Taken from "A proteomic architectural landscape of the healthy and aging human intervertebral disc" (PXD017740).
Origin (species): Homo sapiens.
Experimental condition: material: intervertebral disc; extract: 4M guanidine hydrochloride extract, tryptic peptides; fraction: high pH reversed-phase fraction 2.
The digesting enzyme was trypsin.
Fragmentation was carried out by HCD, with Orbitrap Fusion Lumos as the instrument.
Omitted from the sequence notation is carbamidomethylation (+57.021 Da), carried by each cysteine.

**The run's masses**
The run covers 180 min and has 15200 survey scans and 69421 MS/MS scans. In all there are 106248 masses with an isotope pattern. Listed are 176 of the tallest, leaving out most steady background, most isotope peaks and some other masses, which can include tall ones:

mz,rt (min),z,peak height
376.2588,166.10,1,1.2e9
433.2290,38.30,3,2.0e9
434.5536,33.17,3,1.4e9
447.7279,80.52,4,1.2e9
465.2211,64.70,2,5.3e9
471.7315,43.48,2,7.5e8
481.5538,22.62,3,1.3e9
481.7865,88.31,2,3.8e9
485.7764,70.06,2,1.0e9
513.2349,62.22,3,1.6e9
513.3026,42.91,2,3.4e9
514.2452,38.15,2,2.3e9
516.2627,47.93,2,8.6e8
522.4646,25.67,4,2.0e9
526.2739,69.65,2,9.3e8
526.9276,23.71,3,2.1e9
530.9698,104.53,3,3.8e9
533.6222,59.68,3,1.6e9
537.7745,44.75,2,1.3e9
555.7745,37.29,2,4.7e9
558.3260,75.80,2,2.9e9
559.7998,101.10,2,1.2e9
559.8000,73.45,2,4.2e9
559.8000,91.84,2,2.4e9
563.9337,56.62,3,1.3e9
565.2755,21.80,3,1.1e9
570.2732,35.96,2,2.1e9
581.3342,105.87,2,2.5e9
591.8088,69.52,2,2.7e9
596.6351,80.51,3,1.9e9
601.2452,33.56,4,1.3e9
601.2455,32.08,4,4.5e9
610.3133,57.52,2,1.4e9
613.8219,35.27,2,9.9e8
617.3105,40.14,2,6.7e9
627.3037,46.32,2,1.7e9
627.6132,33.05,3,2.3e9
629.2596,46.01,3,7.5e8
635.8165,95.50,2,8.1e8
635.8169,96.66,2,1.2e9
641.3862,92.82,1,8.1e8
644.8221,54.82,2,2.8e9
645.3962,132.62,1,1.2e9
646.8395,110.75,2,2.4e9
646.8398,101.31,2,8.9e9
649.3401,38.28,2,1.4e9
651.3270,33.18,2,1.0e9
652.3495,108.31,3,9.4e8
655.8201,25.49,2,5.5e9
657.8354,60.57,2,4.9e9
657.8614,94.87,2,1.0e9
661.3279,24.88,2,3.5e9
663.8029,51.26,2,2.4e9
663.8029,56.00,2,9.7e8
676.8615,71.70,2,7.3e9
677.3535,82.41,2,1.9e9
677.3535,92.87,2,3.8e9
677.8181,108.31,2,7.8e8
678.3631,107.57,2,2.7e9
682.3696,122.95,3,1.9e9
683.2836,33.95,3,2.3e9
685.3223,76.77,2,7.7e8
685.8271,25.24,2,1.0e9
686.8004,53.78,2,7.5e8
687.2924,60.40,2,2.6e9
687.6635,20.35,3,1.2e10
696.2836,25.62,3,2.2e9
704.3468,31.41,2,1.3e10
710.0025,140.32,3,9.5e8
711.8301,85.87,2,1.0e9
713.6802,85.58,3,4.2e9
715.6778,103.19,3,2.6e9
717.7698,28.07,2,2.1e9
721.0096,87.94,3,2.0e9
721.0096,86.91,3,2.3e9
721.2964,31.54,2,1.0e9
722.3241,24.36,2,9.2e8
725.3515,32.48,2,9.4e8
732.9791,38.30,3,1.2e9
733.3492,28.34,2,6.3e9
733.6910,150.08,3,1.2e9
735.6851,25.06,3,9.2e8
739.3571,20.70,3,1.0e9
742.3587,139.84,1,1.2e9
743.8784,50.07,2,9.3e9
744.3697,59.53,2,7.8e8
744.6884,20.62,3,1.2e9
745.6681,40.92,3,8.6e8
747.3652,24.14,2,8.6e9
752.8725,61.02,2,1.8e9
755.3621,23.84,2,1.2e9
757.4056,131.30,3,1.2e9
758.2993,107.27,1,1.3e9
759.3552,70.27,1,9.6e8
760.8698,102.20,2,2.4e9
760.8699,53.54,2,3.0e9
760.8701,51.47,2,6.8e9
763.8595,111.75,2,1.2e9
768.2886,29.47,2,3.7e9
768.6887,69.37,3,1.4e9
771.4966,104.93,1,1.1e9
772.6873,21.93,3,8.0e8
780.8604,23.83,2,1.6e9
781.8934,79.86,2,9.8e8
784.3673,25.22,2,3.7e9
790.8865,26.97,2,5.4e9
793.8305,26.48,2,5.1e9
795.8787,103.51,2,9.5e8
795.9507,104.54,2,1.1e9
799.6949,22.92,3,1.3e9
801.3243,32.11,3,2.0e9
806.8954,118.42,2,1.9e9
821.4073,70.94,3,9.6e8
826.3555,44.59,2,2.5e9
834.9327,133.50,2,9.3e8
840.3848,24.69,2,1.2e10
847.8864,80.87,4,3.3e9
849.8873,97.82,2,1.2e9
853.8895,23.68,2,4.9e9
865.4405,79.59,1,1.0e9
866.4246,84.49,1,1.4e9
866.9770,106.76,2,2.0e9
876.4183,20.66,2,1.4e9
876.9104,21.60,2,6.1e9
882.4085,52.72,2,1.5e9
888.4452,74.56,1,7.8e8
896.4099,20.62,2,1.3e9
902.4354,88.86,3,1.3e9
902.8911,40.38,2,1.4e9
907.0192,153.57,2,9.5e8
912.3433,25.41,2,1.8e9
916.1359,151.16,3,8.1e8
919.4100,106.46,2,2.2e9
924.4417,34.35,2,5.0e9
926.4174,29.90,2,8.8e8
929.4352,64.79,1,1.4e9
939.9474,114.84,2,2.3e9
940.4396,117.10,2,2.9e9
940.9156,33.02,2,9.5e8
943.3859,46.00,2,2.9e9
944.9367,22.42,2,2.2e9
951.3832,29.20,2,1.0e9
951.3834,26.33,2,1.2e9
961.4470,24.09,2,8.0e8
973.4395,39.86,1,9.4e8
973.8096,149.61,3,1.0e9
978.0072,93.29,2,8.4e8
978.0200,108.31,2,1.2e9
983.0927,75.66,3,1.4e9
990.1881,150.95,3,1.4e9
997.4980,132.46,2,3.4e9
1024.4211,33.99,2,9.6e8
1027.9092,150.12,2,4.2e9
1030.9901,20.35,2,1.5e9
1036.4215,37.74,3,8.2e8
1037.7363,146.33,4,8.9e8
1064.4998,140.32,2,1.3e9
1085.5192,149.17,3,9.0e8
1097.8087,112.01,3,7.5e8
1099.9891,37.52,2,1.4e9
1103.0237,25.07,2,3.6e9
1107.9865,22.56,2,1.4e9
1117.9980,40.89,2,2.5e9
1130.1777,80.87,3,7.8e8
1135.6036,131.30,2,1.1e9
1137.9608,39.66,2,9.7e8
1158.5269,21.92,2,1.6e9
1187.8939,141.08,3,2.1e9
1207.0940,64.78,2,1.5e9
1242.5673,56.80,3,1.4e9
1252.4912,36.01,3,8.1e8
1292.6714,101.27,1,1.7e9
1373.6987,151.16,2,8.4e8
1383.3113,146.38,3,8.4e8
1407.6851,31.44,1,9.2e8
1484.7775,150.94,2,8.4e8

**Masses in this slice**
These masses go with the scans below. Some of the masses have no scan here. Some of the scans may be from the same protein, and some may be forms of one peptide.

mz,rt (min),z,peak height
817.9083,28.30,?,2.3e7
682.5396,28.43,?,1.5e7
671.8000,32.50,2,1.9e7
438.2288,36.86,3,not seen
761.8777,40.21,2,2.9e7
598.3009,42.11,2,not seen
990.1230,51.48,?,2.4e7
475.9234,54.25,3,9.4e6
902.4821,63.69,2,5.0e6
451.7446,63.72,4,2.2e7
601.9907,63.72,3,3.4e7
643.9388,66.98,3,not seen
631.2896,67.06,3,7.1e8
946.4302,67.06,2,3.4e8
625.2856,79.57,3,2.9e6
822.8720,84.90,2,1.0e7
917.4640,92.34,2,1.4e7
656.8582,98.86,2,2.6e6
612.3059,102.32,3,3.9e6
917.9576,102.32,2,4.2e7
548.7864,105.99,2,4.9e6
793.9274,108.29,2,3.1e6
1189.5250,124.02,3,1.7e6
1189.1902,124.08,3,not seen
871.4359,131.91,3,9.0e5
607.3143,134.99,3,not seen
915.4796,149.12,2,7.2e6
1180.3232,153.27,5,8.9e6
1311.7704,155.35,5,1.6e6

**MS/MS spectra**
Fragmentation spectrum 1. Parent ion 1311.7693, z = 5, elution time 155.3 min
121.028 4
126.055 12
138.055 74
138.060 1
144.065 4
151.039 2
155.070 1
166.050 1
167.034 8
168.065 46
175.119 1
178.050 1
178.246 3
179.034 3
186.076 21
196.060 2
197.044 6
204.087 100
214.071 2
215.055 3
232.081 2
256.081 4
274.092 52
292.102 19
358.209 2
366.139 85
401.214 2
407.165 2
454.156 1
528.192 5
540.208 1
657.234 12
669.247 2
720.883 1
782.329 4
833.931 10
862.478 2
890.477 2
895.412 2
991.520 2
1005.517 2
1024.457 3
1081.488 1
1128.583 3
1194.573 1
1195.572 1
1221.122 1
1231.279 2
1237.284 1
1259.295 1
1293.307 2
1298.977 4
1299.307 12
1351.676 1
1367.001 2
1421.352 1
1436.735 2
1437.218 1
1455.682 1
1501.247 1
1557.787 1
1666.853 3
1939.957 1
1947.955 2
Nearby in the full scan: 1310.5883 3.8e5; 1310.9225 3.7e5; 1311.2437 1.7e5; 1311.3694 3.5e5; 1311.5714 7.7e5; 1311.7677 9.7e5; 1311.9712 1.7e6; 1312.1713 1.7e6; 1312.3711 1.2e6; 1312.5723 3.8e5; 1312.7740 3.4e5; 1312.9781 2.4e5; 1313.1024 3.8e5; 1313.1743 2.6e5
Likeliest peptide: ADTHDEILEGLNFN(HexNAc5Hex6NeuAc3)LTEIPEAQIHEGFQELLR with an M+2 precursor
Confidence: highly likely, 90%
Matched peaks: [(204.087, "ox HexNAc"), (366.139, "ox HexHexNAc"), (138.055, "ox HexNAc fragment"), (274.092, "ox NeuAc-H2O"), (168.065, "ox HexNAc-2H2O"), (186.076, "ox HexNAc-H2O"), (292.102, "ox NeuAc"), (657.234, "ox HexHexNAcNeuAc"), (1299.307, "Y1 3+ isotope"), (833.931, "y14 2+"), (528.192, "ox Hex2HexNAc"), (1298.977, "Y1 3+"), (144.065, "ox HexNAc fragment"), (782.329, "b7"), (1666.853, "y14"), (1024.457, "b9"), (1128.583, "y9"), (407.165, "b4-H2O"), (1005.517, "y17 2+"), (1231.279, "Y0 3+"), (1947.955, "Y1 2+"), (862.478, "y7"), (895.412, "b8"), (890.477, "y15 2+"), (669.247, "b6"), (991.520, "y8"), (1195.572, "b11 isotope"), (175.119, "y1"), (1194.573, "b11"), (720.883, "y12 2+"), (1455.682, "b13"), (1081.488, "b10"), (540.208, "b5")]

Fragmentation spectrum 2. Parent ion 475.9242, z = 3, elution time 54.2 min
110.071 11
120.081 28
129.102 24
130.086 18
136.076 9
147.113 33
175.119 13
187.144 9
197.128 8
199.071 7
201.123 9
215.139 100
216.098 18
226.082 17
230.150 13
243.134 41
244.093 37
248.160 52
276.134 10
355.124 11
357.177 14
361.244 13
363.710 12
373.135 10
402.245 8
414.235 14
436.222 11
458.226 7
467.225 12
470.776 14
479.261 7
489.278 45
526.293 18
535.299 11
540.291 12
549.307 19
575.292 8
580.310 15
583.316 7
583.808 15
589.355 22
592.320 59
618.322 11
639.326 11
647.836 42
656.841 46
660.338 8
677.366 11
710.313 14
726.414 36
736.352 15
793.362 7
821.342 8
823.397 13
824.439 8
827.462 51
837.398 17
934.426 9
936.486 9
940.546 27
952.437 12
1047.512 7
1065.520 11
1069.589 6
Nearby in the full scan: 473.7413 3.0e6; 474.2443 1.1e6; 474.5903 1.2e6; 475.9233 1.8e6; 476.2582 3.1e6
Likeliest peptide: LENELTHDIITK
Confidence: almost certain, 99%
Matched peaks: [(215.139, "a2"), (592.320, "y10 2+"), (248.160, "y2"), (827.462, "y7"), (656.841, "y11 2+"), (647.836, "y11-H2O 2+"), (243.134, "b2"), (244.093, "internal EN"), (726.414, "y6"), (147.113, "y1"), (940.546, "y8"), (129.102, "y1-H2O"), (589.355, "y5"), (526.293, "y9-H2O 2+"), (216.098, "internal EN-CO"), (130.086, "y1-NH3"), (226.082, "internal EN-H2O"), (583.808, "y10-NH3 2+"), (357.177, "b3"), (414.235, "y7 2+"), (470.776, "y8 2+"), (361.244, "y3"), (230.150, "y2-H2O"), (363.710, "y6 2+"), (952.437, "b8"), (467.225, "internal LTHD"), (535.299, "y9 2+"), (355.124, "internal ENE-H2O"), (1065.520, "b9"), (110.071, "immonium H"), (373.135, "internal ENE"), (934.426, "b8-H2O"), (458.226, "internal NELT"), (479.261, "internal HDII"), (583.316, "y10-H2O 2+"), (1047.512, "b9-H2O"), (1069.589, "y9")]

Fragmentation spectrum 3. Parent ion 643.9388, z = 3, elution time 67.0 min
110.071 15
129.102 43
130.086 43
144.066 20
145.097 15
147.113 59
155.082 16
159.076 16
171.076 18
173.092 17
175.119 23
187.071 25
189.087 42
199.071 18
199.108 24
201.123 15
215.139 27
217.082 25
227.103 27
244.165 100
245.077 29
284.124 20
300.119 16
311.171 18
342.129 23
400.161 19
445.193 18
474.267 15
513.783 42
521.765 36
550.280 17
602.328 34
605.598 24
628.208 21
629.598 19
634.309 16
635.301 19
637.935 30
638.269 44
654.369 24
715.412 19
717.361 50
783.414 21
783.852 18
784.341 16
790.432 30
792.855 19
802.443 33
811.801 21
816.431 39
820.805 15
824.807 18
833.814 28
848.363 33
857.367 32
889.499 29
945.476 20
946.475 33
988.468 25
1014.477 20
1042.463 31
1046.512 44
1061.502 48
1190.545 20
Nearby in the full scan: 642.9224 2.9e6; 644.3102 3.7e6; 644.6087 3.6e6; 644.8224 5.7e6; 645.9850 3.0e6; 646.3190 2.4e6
Likeliest peptide: DTEEEDFHVDQVTTVK with a calcium ion in place of two protons (+37.947 Da); the site is not settled
Confidence: about even, 40%
Matched peaks: [(147.113, "y1"), (638.269, "p-NH3 3+"), (130.086, "y1-NH3"), (129.102, "y1-H2O"), (189.087, "a2"), (513.783, "y9 2+"), (848.363, "y14-H2O 2+"), (857.367, "y14 2+"), (637.935, "p-H2O 3+"), (790.432, "y7"), (889.499, "y8"), (833.814, "b14-H2O 2+"), (217.082, "b2"), (605.598, "y15 3+"), (628.208, "b10 2+"), (199.071, "b2-H2O"), (784.341, "y13-NH3 2+"), (110.071, "immonium H")]

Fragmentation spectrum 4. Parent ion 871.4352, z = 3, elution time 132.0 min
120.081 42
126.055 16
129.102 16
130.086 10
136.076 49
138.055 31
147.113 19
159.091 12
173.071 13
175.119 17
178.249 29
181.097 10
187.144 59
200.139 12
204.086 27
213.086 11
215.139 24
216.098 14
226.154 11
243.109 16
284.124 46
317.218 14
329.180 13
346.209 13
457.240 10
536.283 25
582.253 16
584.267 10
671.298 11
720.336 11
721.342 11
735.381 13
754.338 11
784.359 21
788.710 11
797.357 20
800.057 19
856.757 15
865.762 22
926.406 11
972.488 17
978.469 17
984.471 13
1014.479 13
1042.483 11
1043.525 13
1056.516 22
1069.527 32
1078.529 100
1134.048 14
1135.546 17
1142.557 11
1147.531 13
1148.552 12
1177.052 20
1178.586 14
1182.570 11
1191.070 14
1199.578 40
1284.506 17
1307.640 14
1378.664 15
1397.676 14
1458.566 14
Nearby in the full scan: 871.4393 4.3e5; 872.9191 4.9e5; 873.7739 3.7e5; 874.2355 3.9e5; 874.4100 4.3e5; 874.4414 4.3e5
Likeliest peptide: TLNQPDSQLQLTTGNGLFLSEGLK and a potassium ion in place of a proton (+37.956 Da), position not fixed by the fragments
Confidence: about even, 40%
Matched peaks: [(1078.529, "y20 2+"), (187.144, "a2"), (120.081, "immonium F"), (1199.578, "y22 2+"), (1069.527, "y20-H2O 2+"), (536.283, "b5-H2O"), (215.139, "b2"), (865.762, "p-NH3 3+"), (800.057, "y22 3+"), (147.113, "y1"), (129.102, "y1-H2O"), (1134.048, "y21-NH3 2+"), (1191.070, "y22-NH3 2+"), (317.218, "y3"), (329.180, "b3"), (1142.557, "y21 2+"), (130.086, "y1-NH3"), (457.240, "b4")]

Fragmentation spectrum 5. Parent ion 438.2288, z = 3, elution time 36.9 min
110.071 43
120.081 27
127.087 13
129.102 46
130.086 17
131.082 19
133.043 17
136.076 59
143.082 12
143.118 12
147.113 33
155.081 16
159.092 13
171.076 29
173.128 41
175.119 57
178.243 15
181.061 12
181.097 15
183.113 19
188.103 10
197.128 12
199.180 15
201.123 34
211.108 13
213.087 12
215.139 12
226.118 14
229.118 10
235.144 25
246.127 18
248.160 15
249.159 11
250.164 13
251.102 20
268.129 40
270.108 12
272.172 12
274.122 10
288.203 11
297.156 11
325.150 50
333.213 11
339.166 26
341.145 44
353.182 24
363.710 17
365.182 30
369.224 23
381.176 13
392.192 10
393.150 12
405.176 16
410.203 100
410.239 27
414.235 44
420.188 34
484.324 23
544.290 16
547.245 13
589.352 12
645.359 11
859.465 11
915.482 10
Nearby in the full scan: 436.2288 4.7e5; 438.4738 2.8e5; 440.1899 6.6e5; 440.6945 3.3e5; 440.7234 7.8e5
Against scan 2, the neutral mass is about 113.09 Da lighter. Shared peaks include scan 2's y1, y2, y5, y6 2+ and y7 2+.
Likeliest peptide: ENELTHDIITK
Confidence: highly likely, 90%
Matched peaks: [(129.102, "y1-H2O"), (414.235, "y7 2+"), (110.071, "immonium H"), (147.113, "y1"), (363.710, "y6 2+"), (130.086, "y1-NH3"), (248.160, "y2"), (589.352, "y5")]

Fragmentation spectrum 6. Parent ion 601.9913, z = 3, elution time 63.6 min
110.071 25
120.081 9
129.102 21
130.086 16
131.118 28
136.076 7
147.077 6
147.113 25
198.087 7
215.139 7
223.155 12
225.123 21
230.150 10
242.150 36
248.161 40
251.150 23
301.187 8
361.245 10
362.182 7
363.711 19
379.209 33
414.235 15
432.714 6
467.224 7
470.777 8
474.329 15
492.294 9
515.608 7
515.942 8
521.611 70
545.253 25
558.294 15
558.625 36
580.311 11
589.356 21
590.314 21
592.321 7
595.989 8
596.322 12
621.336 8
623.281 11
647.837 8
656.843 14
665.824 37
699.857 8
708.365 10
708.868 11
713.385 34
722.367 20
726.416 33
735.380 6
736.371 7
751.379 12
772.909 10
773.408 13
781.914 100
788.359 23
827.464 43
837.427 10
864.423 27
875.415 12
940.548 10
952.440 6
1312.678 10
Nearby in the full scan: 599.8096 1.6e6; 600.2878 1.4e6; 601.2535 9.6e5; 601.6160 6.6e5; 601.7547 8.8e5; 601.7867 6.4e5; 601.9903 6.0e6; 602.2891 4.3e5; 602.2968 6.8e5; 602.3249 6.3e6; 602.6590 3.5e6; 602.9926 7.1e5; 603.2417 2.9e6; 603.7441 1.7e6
Compared with scan 2, the neutral mass is about 378.20 Da heavier. Recurring here: that scan's y6, y6 2+, y7, y7 2+, y8, y8 2+, y10 2+ and y11 2+. Moved by the same mass: scan 2's b2 to 621.336 (b5 here), b3 to 735.380 (b6 here).
Likeliest peptide: LQHLENELTHDIITK
Confidence: almost certain, 99%
Matched peaks: [(781.914, "y13 2+"), (521.611, "y13 3+"), (827.464, "y7"), (248.161, "y2"), (665.824, "b11 2+"), (242.150, "b2"), (713.385, "y12 2+"), (379.209, "b3"), (726.416, "y6"), (864.423, "b7"), (110.071, "immonium H"), (147.113, "y1"), (251.150, "internal HL"), (129.102, "y1-H2O"), (589.356, "y5"), (225.123, "b2-NH3"), (722.367, "b12 2+"), (363.711, "y6 2+"), (130.086, "y1-NH3"), (414.235, "y7 2+"), (474.329, "y4"), (656.843, "y11 2+"), (773.408, "y13-H2O 2+ isotope"), (596.322, "p-NH3 3+"), (223.155, "internal HL-CO"), (772.909, "y13-H2O 2+"), (940.548, "y8"), (361.245, "y3"), (837.427, "y14-NH3 2+"), (230.150, "y2-H2O"), (1312.678, "y11"), (492.294, "b4"), (595.989, "p-H2O 3+"), (647.837, "y11-H2O 2+"), (470.777, "y8 2+"), (621.336, "b5"), (467.224, "internal LTHD"), (362.182, "b3-NH3"), (592.321, "y10 2+"), (215.139, "internal LT"), (432.714, "b7 2+"), (735.380, "b6")]

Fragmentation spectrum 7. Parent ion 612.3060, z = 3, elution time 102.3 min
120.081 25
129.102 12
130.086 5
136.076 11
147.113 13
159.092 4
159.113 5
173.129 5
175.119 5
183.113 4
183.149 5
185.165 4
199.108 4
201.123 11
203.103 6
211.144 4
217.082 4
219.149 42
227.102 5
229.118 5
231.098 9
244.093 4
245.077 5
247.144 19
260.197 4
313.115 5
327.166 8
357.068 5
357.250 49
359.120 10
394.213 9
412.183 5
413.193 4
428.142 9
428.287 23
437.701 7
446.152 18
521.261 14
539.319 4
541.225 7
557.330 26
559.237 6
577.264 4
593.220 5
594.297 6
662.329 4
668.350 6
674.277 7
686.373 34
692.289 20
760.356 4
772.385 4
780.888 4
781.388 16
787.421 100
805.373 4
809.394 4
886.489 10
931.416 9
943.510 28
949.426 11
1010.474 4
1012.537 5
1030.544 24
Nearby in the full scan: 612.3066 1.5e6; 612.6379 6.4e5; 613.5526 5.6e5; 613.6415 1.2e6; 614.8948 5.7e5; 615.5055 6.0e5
Likeliest peptide: VFSN(deam)GADLSGVTEEAPLK
Confidence: highly likely, 95%
Matched peaks: [(787.421, "y7"), (357.250, "y3"), (219.149, "a2"), (686.373, "y6"), (943.510, "y9"), (557.330, "y5"), (120.081, "immonium F"), (1030.544, "y10"), (428.287, "y4"), (692.289, "b7"), (247.144, "b2"), (147.113, "y1"), (129.102, "y1-H2O"), (949.426, "b10"), (201.123, "internal LS"), (886.489, "y8"), (359.120, "internal N(deam)GAD"), (931.416, "b10-H2O"), (394.213, "y7 2+"), (231.098, "internal TE"), (674.277, "b7-H2O"), (203.103, "internal TE-CO"), (1012.537, "y10-H2O"), (229.118, "internal DL"), (183.149, "internal PL-CO"), (173.129, "internal LS-CO"), (130.086, "y1-NH3"), (260.197, "y2"), (805.373, "b8"), (539.319, "y5-H2O"), (244.093, "internal N(deam)GA"), (211.144, "internal PL"), (577.264, "b6"), (183.113, "internal LS-H2O")]

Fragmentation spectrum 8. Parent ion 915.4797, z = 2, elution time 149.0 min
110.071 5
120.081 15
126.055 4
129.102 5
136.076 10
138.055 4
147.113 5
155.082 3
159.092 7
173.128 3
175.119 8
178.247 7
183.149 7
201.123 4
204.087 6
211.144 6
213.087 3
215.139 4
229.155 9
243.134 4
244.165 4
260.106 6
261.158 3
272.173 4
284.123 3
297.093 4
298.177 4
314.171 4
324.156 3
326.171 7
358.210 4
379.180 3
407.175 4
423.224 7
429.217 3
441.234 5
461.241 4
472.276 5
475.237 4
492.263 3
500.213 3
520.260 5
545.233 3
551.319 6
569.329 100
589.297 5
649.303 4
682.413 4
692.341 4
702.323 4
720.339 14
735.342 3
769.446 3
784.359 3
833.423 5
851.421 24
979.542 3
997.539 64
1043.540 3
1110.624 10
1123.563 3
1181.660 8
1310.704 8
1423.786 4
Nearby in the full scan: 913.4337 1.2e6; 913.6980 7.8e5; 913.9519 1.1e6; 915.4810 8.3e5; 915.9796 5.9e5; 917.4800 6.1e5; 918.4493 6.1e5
Likeliest peptide: GAMFLEAIPMSIPPEVK
Confidence: almost certain, 99%
Matched peaks: [(569.329, "y5"), (997.539, "y9"), (120.081, "immonium F"), (720.339, "b7"), (1110.624, "y10"), (229.155, "y2-NH3"), (1310.704, "y12"), (1181.660, "y11"), (183.149, "internal IP-CO"), (326.171, "internal PEV"), (423.224, "internal PPEV"), (260.106, "b3"), (551.319, "y5-H2O"), (211.144, "internal IP"), (472.276, "y4"), (147.113, "y1"), (833.423, "b8"), (129.102, "y1-H2O"), (520.260, "b5"), (215.139, "internal LE-CO"), (1423.786, "y13"), (407.175, "b4"), (649.303, "b6"), (702.323, "b7-H2O"), (314.171, "internal LEA"), (243.134, "internal LE"), (461.241, "internal FLEA"), (682.413, "y6"), (201.123, "internal SI"), (692.341, "a7"), (298.177, "internal SIP"), (429.217, "internal IPMS"), (769.446, "y7"), (173.128, "internal SI-CO"), (379.180, "a4"), (324.156, "internal PPE"), (492.263, "a5"), (261.158, "internal FL")]

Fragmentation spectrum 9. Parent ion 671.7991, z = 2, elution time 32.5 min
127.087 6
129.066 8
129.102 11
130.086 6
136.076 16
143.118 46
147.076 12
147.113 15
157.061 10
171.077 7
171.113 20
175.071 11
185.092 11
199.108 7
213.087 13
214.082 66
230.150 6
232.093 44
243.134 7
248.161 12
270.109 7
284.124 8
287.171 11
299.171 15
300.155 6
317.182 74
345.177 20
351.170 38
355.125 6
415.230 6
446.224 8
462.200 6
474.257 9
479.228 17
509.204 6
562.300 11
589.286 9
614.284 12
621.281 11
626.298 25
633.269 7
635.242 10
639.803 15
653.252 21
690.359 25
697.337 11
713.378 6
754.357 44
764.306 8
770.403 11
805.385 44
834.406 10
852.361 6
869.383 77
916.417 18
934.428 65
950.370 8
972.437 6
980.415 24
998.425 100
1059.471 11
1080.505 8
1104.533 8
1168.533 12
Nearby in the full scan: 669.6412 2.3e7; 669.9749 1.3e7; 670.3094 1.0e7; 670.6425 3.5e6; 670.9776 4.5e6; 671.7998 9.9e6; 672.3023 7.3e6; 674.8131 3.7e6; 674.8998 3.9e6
Likeliest peptide: DPASDQMQHWK
Confidence: about even, 45%
Matched peaks: [(147.113, "y1"), (213.087, "b2"), (614.284, "y10 2+"), (129.102, "y1-H2O"), (1059.471, "y8"), (185.092, "a2"), (284.124, "b3"), (130.086, "y1-NH3"), (972.437, "y7")]

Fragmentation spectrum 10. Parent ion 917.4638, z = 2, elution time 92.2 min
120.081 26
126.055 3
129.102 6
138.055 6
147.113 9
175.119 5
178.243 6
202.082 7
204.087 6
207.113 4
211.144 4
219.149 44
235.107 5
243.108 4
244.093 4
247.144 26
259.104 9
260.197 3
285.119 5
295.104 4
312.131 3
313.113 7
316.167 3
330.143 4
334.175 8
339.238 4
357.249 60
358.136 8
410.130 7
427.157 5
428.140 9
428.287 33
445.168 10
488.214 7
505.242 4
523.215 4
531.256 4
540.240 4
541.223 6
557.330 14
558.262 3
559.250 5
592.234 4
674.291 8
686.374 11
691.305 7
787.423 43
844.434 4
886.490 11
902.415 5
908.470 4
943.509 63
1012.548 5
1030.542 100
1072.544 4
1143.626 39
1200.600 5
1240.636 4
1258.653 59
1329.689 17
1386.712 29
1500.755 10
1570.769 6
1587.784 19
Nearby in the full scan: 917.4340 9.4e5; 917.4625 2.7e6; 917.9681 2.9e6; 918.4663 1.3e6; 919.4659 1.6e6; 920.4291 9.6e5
Compared with scan 7, this peptide measures about 0.98 Da lighter. The peaks in common include scan 7's y3, y4, y5, y6, y7, y8, y9 and y10. Moved by the same mass: scan 7's b7 to 691.305.
Likeliest peptide: VFSNGADLSGVTEEAPLK
Confidence: almost certain, 99%
Matched peaks: [(1030.542, "y10"), (943.509, "y9"), (357.249, "y3"), (1258.653, "y12"), (219.149, "a2"), (787.423, "y7"), (1143.626, "y11"), (428.287, "y4"), (1386.712, "y14"), (247.144, "b2"), (120.081, "immonium F"), (1587.784, "y16"), (1329.689, "y13"), (557.330, "y5"), (686.374, "y6"), (886.490, "y8"), (1500.755, "y15"), (259.104, "internal SNG"), (147.113, "y1"), (334.175, "b3"), (358.136, "internal NGAD"), (691.305, "b7"), (202.082, "internal SN"), (488.214, "b5-NH3"), (1570.769, "y16-NH3"), (129.102, "y1-H2O"), (559.250, "b6-NH3"), (235.107, "internal FS"), (330.143, "internal SNGA"), (339.238, "y3-H2O"), (211.144, "internal PL"), (505.242, "b5"), (244.093, "internal GAD"), (1240.636, "y12-H2O"), (207.113, "internal FS-CO"), (243.108, "internal NGA"), (316.167, "b3-H2O"), (260.197, "y2"), (558.262, "b6-H2O")]

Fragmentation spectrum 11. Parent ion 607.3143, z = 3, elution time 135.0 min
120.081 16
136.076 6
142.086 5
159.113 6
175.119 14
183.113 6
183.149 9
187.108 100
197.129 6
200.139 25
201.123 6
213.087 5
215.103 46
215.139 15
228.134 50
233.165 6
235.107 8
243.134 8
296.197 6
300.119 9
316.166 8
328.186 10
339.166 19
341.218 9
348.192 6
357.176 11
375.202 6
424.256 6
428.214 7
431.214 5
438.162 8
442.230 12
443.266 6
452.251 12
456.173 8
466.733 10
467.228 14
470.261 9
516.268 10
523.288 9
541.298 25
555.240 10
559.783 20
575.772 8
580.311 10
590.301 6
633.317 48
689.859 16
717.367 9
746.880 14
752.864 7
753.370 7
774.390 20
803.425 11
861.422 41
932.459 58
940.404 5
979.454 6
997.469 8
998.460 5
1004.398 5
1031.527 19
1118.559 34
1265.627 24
Likeliest peptide: DVLNIFSVASGHLYER
Confidence: almost certain, 99%
Matched peaks: [(187.108, "a2"), (932.459, "y8"), (228.134, "internal LN"), (633.317, "y11 2+"), (215.103, "b2"), (861.422, "y7"), (1118.559, "y10"), (200.139, "internal LN-CO"), (1265.627, "y11"), (774.390, "y6"), (559.783, "y10 2+"), (1031.527, "y9"), (120.081, "immonium F"), (689.859, "y12 2+"), (175.119, "y1"), (467.228, "y3"), (746.880, "y13 2+"), (442.230, "b4"), (803.425, "y14 2+"), (466.733, "y8 2+"), (328.186, "b3"), (580.311, "y4"), (516.268, "y9 2+"), (341.218, "internal LNI"), (717.367, "y5"), (235.107, "internal FS"), (136.076, "immonium Y"), (348.192, "internal IFS"), (375.202, "internal NIF"), (431.214, "y7 2+")]

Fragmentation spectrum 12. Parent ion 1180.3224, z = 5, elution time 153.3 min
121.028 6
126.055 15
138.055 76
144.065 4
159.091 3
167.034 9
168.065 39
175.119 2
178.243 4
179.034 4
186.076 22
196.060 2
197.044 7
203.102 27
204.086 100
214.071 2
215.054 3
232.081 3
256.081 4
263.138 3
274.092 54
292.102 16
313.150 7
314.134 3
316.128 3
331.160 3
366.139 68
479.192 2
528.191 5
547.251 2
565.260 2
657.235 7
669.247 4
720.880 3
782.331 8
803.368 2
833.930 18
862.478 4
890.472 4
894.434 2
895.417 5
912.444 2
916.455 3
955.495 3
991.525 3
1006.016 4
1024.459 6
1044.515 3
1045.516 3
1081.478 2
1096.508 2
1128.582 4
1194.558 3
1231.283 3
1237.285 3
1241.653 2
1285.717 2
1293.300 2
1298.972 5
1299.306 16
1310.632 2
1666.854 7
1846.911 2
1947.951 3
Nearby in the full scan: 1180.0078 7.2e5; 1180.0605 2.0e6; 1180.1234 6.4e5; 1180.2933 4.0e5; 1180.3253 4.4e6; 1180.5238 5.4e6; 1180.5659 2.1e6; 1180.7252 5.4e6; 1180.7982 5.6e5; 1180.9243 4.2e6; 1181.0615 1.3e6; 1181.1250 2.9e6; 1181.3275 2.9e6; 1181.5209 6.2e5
Likeliest peptide: ADTHDEILEGLNFN(HexNAc4Hex5NeuAc2)LTEIPEAQIHEGFQELLR with an M+1 precursor
Confidence: highly likely, 90%
Matched peaks: [(204.086, "ox HexNAc"), (138.055, "ox HexNAc fragment"), (366.139, "ox HexHexNAc"), (274.092, "ox NeuAc-H2O"), (168.065, "ox HexNAc-2H2O"), (186.076, "ox HexNAc-H2O"), (833.930, "y14 2+"), (292.102, "ox NeuAc"), (1299.306, "Y1 3+ isotope"), (782.331, "b7"), (657.235, "ox HexHexNAcNeuAc"), (1666.854, "y14"), (1024.459, "b9"), (1298.972, "Y1 3+"), (895.417, "b8"), (528.191, "ox Hex2HexNAc"), (144.065, "ox HexNAc fragment"), (669.247, "b6"), (1128.582, "y9"), (890.472, "y15 2+"), (862.478, "y7"), (1947.951, "Y1 2+"), (991.525, "y8"), (1231.283, "Y0 3+"), (1194.558, "b11"), (720.880, "y12 2+"), (175.119, "y1"), (1081.478, "b10"), (1241.653, "y10")]

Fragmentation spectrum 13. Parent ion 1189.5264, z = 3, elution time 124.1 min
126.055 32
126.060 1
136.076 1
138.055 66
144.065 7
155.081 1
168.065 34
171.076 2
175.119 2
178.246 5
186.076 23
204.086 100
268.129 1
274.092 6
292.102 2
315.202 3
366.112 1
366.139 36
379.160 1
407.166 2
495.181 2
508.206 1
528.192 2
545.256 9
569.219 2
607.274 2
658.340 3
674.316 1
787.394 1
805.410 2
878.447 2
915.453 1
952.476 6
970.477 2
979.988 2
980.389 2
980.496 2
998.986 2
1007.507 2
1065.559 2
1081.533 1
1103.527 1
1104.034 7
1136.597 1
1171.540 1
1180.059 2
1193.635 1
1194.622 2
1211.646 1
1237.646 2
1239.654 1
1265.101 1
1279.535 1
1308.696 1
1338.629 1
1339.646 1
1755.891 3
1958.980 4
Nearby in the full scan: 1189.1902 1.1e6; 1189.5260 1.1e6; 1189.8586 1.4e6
Likeliest peptide: YLGNATAIFFLPDEGK carrying about 1810 Da of N-glycan of unsettled composition, taking the precursor as the M+1 isotope peak
Confidence: highly likely, 90%
Matched peaks: [(204.086, "ox HexNAc"), (138.055, "ox HexNAc fragment"), (366.139, "ox HexHexNAc"), (168.065, "ox HexNAc-2H2O"), (186.076, "ox HexNAc-H2O"), (545.256, "y5"), (144.065, "ox HexNAc fragment"), (952.476, "y8"), (1958.980, "Y1"), (1755.891, "Y0"), (658.340, "y6"), (1065.559, "y9"), (805.410, "y7"), (980.496, "Y1 2+ isotope"), (528.192, "ox Hex2HexNAc"), (1194.622, "b11-NH3"), (878.447, "Y0 2+"), (1237.646, "y11"), (979.988, "Y1 2+"), (1136.597, "y10"), (674.316, "b7-NH3"), (1211.646, "b11"), (1193.635, "b11-H2O"), (787.394, "b8-NH3"), (1081.533, "b10-NH3"), (1308.696, "b12"), (136.076, "immonium Y")]

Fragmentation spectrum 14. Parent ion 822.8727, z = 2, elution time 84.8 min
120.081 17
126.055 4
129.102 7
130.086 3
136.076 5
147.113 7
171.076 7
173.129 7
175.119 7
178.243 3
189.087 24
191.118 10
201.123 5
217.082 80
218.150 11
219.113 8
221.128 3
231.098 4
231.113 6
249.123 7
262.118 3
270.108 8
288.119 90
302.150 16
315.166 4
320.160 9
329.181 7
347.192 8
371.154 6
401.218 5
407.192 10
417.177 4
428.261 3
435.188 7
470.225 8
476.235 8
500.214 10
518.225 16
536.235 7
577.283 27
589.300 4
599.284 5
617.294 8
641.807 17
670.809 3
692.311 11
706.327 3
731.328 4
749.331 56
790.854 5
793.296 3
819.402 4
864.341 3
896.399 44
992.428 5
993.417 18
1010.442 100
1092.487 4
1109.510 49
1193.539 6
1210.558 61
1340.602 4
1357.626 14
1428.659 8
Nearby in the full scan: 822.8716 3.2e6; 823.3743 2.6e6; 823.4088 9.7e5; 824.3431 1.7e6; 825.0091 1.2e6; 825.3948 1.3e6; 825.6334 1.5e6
Likeliest peptide: SEAFTVNFGDTEEAK
Confidence: almost certain, 99%
Matched peaks: [(1010.442, "y9"), (288.119, "b3"), (217.082, "b2"), (1210.558, "y11"), (1109.510, "y10"), (577.283, "y5"), (189.087, "a2"), (993.417, "y9-NH3"), (120.081, "immonium F"), (302.150, "internal AFT-H2O"), (518.225, "b5-H2O"), (1357.626, "y12"), (218.150, "y2"), (692.311, "y6"), (191.118, "internal AF-CO"), (407.192, "a4"), (320.160, "internal AFT"), (617.294, "b6-H2O"), (270.108, "b3-H2O"), (219.113, "internal AF"), (1428.659, "y13"), (347.192, "y3"), (476.235, "y4"), (129.102, "y1-H2O"), (435.188, "b4"), (536.235, "b5"), (249.123, "internal FT"), (329.181, "y3-H2O"), (147.113, "y1"), (231.113, "internal FT-H2O"), (1193.539, "y11-NH3"), (201.123, "y2-NH3"), (992.428, "y9-H2O"), (417.177, "b4-H2O"), (231.098, "internal TE"), (1092.487, "y10-NH3"), (731.328, "b7-H2O"), (315.166, "internal TVN"), (1340.602, "y12-NH3"), (706.327, "y13-NH3 2+"), (221.128, "internal FT-CO"), (670.809, "y12-NH3 2+"), (262.118, "internal NF"), (130.086, "y1-NH3")]

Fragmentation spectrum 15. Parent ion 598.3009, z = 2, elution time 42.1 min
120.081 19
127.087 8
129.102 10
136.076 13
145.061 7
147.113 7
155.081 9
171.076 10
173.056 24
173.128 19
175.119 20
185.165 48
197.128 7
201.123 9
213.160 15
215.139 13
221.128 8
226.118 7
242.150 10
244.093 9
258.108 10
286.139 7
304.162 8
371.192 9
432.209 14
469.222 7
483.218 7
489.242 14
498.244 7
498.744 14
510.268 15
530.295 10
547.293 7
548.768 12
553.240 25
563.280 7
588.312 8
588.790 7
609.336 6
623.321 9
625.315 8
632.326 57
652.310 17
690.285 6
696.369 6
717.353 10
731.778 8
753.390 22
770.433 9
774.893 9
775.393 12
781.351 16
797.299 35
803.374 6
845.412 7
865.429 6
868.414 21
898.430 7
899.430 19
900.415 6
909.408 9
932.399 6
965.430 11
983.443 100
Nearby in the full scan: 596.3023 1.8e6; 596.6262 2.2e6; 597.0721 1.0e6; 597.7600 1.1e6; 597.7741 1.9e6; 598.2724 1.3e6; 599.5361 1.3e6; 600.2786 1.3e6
Likeliest peptide: VLN(deam)DGSVYTAR
Confidence: almost certain, 99%
Matched peaks: [(983.443, "y9"), (185.165, "a2"), (753.390, "y7"), (868.414, "y8"), (175.119, "y1"), (213.160, "b2"), (510.268, "y4"), (136.076, "immonium Y"), (548.768, "y10 2+"), (965.430, "y9-H2O"), (483.218, "y9-H2O 2+"), (696.369, "y6"), (609.336, "y5")]

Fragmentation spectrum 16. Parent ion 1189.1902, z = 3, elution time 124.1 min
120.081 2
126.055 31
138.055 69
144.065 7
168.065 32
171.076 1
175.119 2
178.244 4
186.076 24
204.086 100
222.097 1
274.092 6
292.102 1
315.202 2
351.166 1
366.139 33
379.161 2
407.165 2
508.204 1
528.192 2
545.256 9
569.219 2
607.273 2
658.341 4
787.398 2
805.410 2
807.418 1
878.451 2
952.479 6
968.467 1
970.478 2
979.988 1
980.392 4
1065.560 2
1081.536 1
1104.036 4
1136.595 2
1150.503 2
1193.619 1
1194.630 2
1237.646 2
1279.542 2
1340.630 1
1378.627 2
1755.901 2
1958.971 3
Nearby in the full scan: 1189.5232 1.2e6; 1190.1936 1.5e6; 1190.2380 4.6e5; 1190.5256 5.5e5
Likeliest peptide: YLGNATAIFFLPDEGK carrying about 1810 Da of N-glycan of unsettled composition
Confidence: highly likely, 90%
Matched peaks: [(204.086, "ox HexNAc"), (138.055, "ox HexNAc fragment"), (366.139, "ox HexHexNAc"), (168.065, "ox HexNAc-2H2O"), (186.076, "ox HexNAc-H2O"), (545.256, "y5"), (144.065, "ox HexNAc fragment"), (952.479, "y8"), (658.341, "y6"), (1958.971, "Y1"), (805.410, "y7"), (528.192, "ox Hex2HexNAc"), (1194.630, "b11-NH3"), (1755.901, "Y0"), (1065.560, "y9"), (878.451, "Y0 2+"), (787.398, "b8-NH3"), (120.081, "immonium F"), (1237.646, "y11"), (1136.595, "y10"), (979.988, "Y1 2+"), (1081.536, "b10-NH3")]

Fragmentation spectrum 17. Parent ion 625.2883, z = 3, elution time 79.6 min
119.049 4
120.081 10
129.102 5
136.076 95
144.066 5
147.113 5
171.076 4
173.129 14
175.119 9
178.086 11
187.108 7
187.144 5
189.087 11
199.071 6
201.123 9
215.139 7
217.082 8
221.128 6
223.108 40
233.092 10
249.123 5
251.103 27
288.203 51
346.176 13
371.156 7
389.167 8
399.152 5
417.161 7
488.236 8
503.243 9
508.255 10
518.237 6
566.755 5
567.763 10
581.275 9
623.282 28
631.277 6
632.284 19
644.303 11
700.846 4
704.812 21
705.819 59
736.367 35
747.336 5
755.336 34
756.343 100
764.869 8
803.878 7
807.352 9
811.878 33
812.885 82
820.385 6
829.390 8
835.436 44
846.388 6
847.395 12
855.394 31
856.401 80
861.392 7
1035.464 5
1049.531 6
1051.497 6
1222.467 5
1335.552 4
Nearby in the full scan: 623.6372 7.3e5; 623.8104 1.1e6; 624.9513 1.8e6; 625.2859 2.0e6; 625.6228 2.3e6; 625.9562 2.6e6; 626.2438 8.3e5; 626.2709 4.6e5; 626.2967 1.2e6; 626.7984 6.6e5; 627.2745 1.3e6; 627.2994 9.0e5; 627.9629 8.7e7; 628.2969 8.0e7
Likeliest peptide: unidentified

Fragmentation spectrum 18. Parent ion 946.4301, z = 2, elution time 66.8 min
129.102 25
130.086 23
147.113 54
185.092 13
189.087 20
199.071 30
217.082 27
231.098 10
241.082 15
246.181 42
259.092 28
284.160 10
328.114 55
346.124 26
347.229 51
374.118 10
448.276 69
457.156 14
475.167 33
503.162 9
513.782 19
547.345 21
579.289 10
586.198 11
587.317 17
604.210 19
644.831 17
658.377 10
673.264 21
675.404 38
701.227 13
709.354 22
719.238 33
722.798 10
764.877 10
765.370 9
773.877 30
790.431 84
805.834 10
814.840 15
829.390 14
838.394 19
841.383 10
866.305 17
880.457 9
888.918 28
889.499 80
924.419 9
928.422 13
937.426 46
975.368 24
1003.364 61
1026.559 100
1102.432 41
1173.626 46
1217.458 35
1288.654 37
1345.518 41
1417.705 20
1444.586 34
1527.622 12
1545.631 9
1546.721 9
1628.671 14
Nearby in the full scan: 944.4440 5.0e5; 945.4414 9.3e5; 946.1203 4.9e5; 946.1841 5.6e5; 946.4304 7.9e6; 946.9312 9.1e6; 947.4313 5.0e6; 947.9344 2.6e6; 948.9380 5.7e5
Likeliest peptide: DTEEEDFHVDQVTTVK
Confidence: almost certain, 99%
Matched peaks: [(1026.559, "y9"), (790.431, "y7"), (889.499, "y8"), (448.276, "y4"), (1003.364, "b8"), (328.114, "b3-H2O"), (147.113, "y1"), (347.229, "y3"), (1173.626, "y10"), (937.426, "p-H2O 2+"), (246.181, "y2"), (1345.518, "b11"), (1102.432, "b9"), (675.404, "y6"), (1288.654, "y11"), (1217.458, "b10"), (1444.586, "b12"), (475.167, "b4"), (719.238, "b6"), (199.071, "b2-H2O"), (773.877, "y13 2+"), (259.092, "internal EE"), (888.918, "y15 2+"), (217.082, "b2"), (346.124, "b3"), (129.102, "y1-H2O"), (975.368, "a8"), (130.086, "y1-NH3"), (709.354, "y12 2+"), (547.345, "y5"), (673.264, "b11 2+"), (1417.705, "y12"), (189.087, "a2"), (838.394, "y14 2+"), (513.782, "y9 2+"), (604.210, "b5"), (866.305, "b7"), (644.831, "y11 2+"), (587.317, "y10 2+"), (814.840, "b14-H2O 2+"), (241.082, "internal EE-H2O"), (829.390, "y14-H2O 2+"), (1628.671, "b14-H2O"), (457.156, "b4-H2O"), (701.227, "b6-H2O"), (1527.622, "b13-H2O"), (586.198, "b5-H2O"), (231.098, "internal TE"), (658.377, "y6-NH3"), (722.798, "b12 2+"), (374.118, "internal EED"), (503.162, "internal EEED"), (1545.631, "b13")]

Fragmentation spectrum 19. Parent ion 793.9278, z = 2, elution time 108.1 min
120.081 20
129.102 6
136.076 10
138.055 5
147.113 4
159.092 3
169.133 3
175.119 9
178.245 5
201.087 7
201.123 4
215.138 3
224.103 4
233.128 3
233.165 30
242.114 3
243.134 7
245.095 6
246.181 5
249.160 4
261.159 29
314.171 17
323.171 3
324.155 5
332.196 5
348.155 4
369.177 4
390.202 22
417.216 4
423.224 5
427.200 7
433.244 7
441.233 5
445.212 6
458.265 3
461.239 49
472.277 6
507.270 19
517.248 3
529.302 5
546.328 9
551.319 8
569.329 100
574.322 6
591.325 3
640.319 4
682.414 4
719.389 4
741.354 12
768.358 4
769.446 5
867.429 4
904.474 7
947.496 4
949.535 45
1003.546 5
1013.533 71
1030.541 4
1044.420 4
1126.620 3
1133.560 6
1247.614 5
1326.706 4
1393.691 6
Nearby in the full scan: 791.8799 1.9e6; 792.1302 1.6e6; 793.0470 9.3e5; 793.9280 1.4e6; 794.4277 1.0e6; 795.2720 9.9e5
Compared with scan 8, this peptide measures about 243.10 Da lighter. Recurring here: that scan's y1, y4, y5, y6 and y7.
Likeliest peptide: FLEAIPM(ox)SIPPEVK
Confidence: highly likely, 90%
Competing matches: FLEAIP(ox)MSIPPEVK (less likely, 10%)
Too few site-determining ions to place the modification firmly.
Matched peaks (top candidate): [(569.329, "y5"), (1013.533, "y9"), (461.239, "b4"), (949.535, "y9-CH4SO"), (233.165, "a2"), (261.159, "b2"), (390.202, "b3"), (120.081, "immonium F"), (507.270, "y9 2+"), (314.171, "internal LEA"), (546.328, "a5"), (551.319, "y5-H2O"), (243.134, "internal LE"), (201.087, "internal EA"), (433.244, "a4"), (445.212, "internal IPM(ox)S"), (129.102, "y1-H2O"), (574.322, "b5"), (472.277, "y4"), (245.095, "internal PM(ox)"), (423.224, "internal PPEV"), (769.446, "y7"), (246.181, "y2"), (324.155, "internal PPE"), (201.123, "internal SI"), (147.113, "y1"), (1326.706, "y12"), (682.414, "y6"), (215.138, "internal LE-CO"), (1126.620, "y10")]

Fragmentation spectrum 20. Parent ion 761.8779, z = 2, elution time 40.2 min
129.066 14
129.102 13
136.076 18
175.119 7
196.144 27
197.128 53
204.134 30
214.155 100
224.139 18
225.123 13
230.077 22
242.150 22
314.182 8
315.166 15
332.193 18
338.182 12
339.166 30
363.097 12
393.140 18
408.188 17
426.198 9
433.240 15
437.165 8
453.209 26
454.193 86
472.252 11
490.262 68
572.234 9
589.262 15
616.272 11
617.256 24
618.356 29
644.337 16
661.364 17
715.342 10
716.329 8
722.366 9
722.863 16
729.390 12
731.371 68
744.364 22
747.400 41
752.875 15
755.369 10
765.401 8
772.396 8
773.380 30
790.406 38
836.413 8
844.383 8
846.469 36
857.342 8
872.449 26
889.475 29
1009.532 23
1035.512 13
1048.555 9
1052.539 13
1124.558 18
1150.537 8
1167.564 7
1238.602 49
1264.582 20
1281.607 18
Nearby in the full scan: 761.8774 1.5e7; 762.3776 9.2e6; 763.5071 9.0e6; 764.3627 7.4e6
Likeliest peptide: QINDYVEK(carb)GTQGK
Confidence: highly likely, 90%
Matched peaks: [(214.155, "a2"), (454.193, "b4-NH3"), (490.262, "y5"), (790.406, "y7"), (204.134, "y2"), (773.380, "y7-NH3"), (339.166, "b3-NH3"), (889.475, "y8"), (453.209, "b4-H2O"), (872.449, "y8-NH3"), (617.256, "b5-NH3"), (230.077, "internal ND"), (242.150, "b2"), (1264.582, "y11-NH3"), (1281.607, "y11"), (332.193, "y3"), (224.139, "b2-H2O"), (136.076, "immonium Y"), (393.140, "internal NDY"), (661.364, "y6"), (644.337, "y6-NH3"), (752.875, "p-H2O 2+"), (315.166, "y3-NH3"), (433.240, "y4"), (1052.539, "y9"), (225.123, "b2-NH3"), (1035.512, "y9-NH3"), (129.102, "y1-H2O"), (338.182, "b3-H2O"), (616.272, "b5-H2O"), (472.252, "y5-H2O"), (715.342, "b6-H2O"), (1150.537, "y10-NH3"), (844.383, "b7-H2O"), (716.329, "b6-NH3"), (314.182, "y3-H2O"), (772.396, "y7-H2O"), (1167.564, "y10")]

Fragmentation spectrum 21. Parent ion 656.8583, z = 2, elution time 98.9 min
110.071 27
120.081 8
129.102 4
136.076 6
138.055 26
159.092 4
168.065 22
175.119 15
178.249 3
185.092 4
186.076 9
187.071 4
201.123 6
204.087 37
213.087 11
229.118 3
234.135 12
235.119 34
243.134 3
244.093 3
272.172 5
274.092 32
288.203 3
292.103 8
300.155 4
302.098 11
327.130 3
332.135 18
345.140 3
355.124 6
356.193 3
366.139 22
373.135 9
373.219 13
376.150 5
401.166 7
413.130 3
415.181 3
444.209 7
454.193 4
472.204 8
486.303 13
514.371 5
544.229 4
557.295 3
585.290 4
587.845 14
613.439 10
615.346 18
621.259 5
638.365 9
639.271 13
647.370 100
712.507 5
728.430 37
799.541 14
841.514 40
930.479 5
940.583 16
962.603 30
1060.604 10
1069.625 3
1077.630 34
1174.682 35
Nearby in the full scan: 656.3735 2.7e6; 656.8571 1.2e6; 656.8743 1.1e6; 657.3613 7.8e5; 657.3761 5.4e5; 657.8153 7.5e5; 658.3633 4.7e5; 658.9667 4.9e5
Likeliest peptide: AN(deam)GEVIIEIPTR
Confidence: almost certain, 99%
Matched peaks: [(841.514, "y7"), (728.430, "y6"), (615.346, "y5"), (940.583, "y8"), (175.119, "y1"), (373.219, "y3"), (486.303, "y4"), (302.098, "internal N(deam)GE"), (373.135, "b4"), (472.204, "b5"), (444.209, "a5"), (401.166, "internal N(deam)GEV"), (355.124, "b4-H2O"), (187.071, "b2"), (454.193, "b5-H2O"), (585.290, "b6"), (244.093, "b3"), (557.295, "a6"), (356.193, "y3-NH3"), (1069.625, "y9"), (345.140, "a4")]

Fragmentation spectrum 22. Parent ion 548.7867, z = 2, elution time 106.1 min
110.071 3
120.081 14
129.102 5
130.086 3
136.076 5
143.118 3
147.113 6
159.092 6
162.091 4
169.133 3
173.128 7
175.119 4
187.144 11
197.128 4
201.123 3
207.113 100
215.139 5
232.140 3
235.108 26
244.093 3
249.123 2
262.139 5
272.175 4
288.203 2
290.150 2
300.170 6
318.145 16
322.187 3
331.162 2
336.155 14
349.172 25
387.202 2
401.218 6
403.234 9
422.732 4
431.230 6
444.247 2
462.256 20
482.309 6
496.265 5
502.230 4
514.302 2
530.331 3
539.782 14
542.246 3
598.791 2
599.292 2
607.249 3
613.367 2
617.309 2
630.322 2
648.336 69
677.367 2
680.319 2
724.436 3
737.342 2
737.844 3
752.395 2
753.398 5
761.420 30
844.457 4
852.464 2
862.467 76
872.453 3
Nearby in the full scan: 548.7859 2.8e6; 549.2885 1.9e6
Likeliest peptide: SFTIWLSDK
Confidence: almost certain, 99%
Matched peaks: [(207.113, "a2"), (862.467, "y7"), (648.336, "y5"), (761.420, "y6"), (235.108, "b2"), (349.172, "y3"), (462.256, "y4"), (318.145, "b3-H2O"), (336.155, "b3"), (120.081, "immonium F"), (539.782, "p-H2O 2+"), (187.144, "internal TI-CO"), (173.128, "internal LS-CO"), (401.218, "internal TIW"), (300.170, "internal IW"), (159.092, "immonium W"), (147.113, "y1"), (431.230, "b4-H2O"), (496.265, "y8-H2O 2+"), (262.139, "y2"), (215.139, "internal TI"), (129.102, "y1-H2O"), (272.175, "internal IW-CO"), (502.230, "internal WLSD"), (197.128, "internal TI-H2O"), (844.457, "y7-H2O"), (422.732, "y7-H2O 2+"), (201.123, "internal LS"), (130.086, "y1-NH3"), (249.123, "internal FT"), (514.302, "internal TIWL"), (630.322, "y5-H2O"), (331.162, "y3-H2O"), (617.309, "b5-H2O"), (387.202, "internal WLS"), (444.247, "y4-H2O")]

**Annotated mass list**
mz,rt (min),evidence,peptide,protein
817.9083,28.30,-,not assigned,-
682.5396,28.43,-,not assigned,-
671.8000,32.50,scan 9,DPASDQMQHWK (only a guess),"CAT, if the peptide is right"
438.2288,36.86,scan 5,ENELTHDIITK,SERPINA1
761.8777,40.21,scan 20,QINDYVEK(carb)GTQGK,SERPINA1
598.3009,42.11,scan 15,VLN(deam)DGSVYTAR,"DSC3, a contaminant"
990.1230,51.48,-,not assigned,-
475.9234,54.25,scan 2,LENELTHDIITK,SERPINA1
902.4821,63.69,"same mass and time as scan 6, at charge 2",LQHLENELTHDIITK,SERPINA1
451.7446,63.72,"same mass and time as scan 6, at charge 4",LQHLENELTHDIITK,SERPINA1
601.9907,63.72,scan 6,LQHLENELTHDIITK,SERPINA1
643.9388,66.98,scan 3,"DTEEEDFHVDQVTTVK plus a calcium ion in place of two protons (+37.947 Da), site not determined (only a guess)","SERPINA1, if the peptide is right"
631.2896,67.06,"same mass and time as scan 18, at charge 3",DTEEEDFHVDQVTTVK,SERPINA1
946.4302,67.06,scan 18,DTEEEDFHVDQVTTVK,SERPINA1
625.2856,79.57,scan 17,not assigned,-
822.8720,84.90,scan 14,SEAFTVNFGDTEEAK,SERPINA1
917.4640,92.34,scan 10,VFSNGADLSGVTEEAPLK,SERPINA1
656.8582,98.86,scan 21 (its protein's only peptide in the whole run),AN(deam)GEVIIEIPTR,PCSK1 (rests on one peptide)
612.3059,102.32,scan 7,VFSN(deam)GADLSGVTEEAPLK,SERPINA1
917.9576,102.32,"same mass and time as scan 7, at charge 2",VFSN(deam)GADLSGVTEEAPLK,SERPINA1
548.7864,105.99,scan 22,SFTIWLSDK,"DSC3, a contaminant"
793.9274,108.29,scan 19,FLEAIPM(ox)SIPPEVK (site uncertain),SERPINA1
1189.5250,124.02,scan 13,"YLGNATAIFFLPDEGK plus an N-glycan near 1810 Da; its composition is open, taking the precursor as the M+1 isotope peak",SERPINA1
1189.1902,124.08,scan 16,YLGNATAIFFLPDEGK carrying about 1810 Da of N-glycan of unsettled composition,SERPINA1
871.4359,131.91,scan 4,TLNQPDSQLQLTTGNGLFLSEGLK with a potassium ion in place of a proton (+37.956 Da); the site is not settled (only a guess),"SERPINA1, if the peptide is right"
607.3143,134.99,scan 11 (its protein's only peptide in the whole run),DVLNIFSVASGHLYER,UGGT2 (rests on one peptide)
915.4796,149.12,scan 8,GAMFLEAIPMSIPPEVK,SERPINA1
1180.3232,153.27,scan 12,ADTHDEILEGLNFN(HexNAc4Hex5NeuAc2)LTEIPEAQIHEGFQELLR with an M+1 precursor,SERPINA1
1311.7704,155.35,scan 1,ADTHDEILEGLNFN(HexNAc5Hex6NeuAc3)LTEIPEAQIHEGFQELLR with an M+2 precursor,SERPINA1

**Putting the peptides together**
- Scans 1, 2, 5, 6, 7, 8, 10, 12, 13, 14, 16, 18, 19 and 20: 11 peptides of Alpha-1-antitrypsin (SERPINA1, P01009). These scans cover residues 94-125, 164-178, 180-192, 226-241, 268-298, 335-352 and 373-389 of its 418 residues. Scans 3 and 4 may belong here too.
- Scans 15 and 22: 2 peptides of Desmocollin-3 (DSC3, Q14574), a common contaminant. These scans cover residues 73-83 and 93-101 of its 896 residues.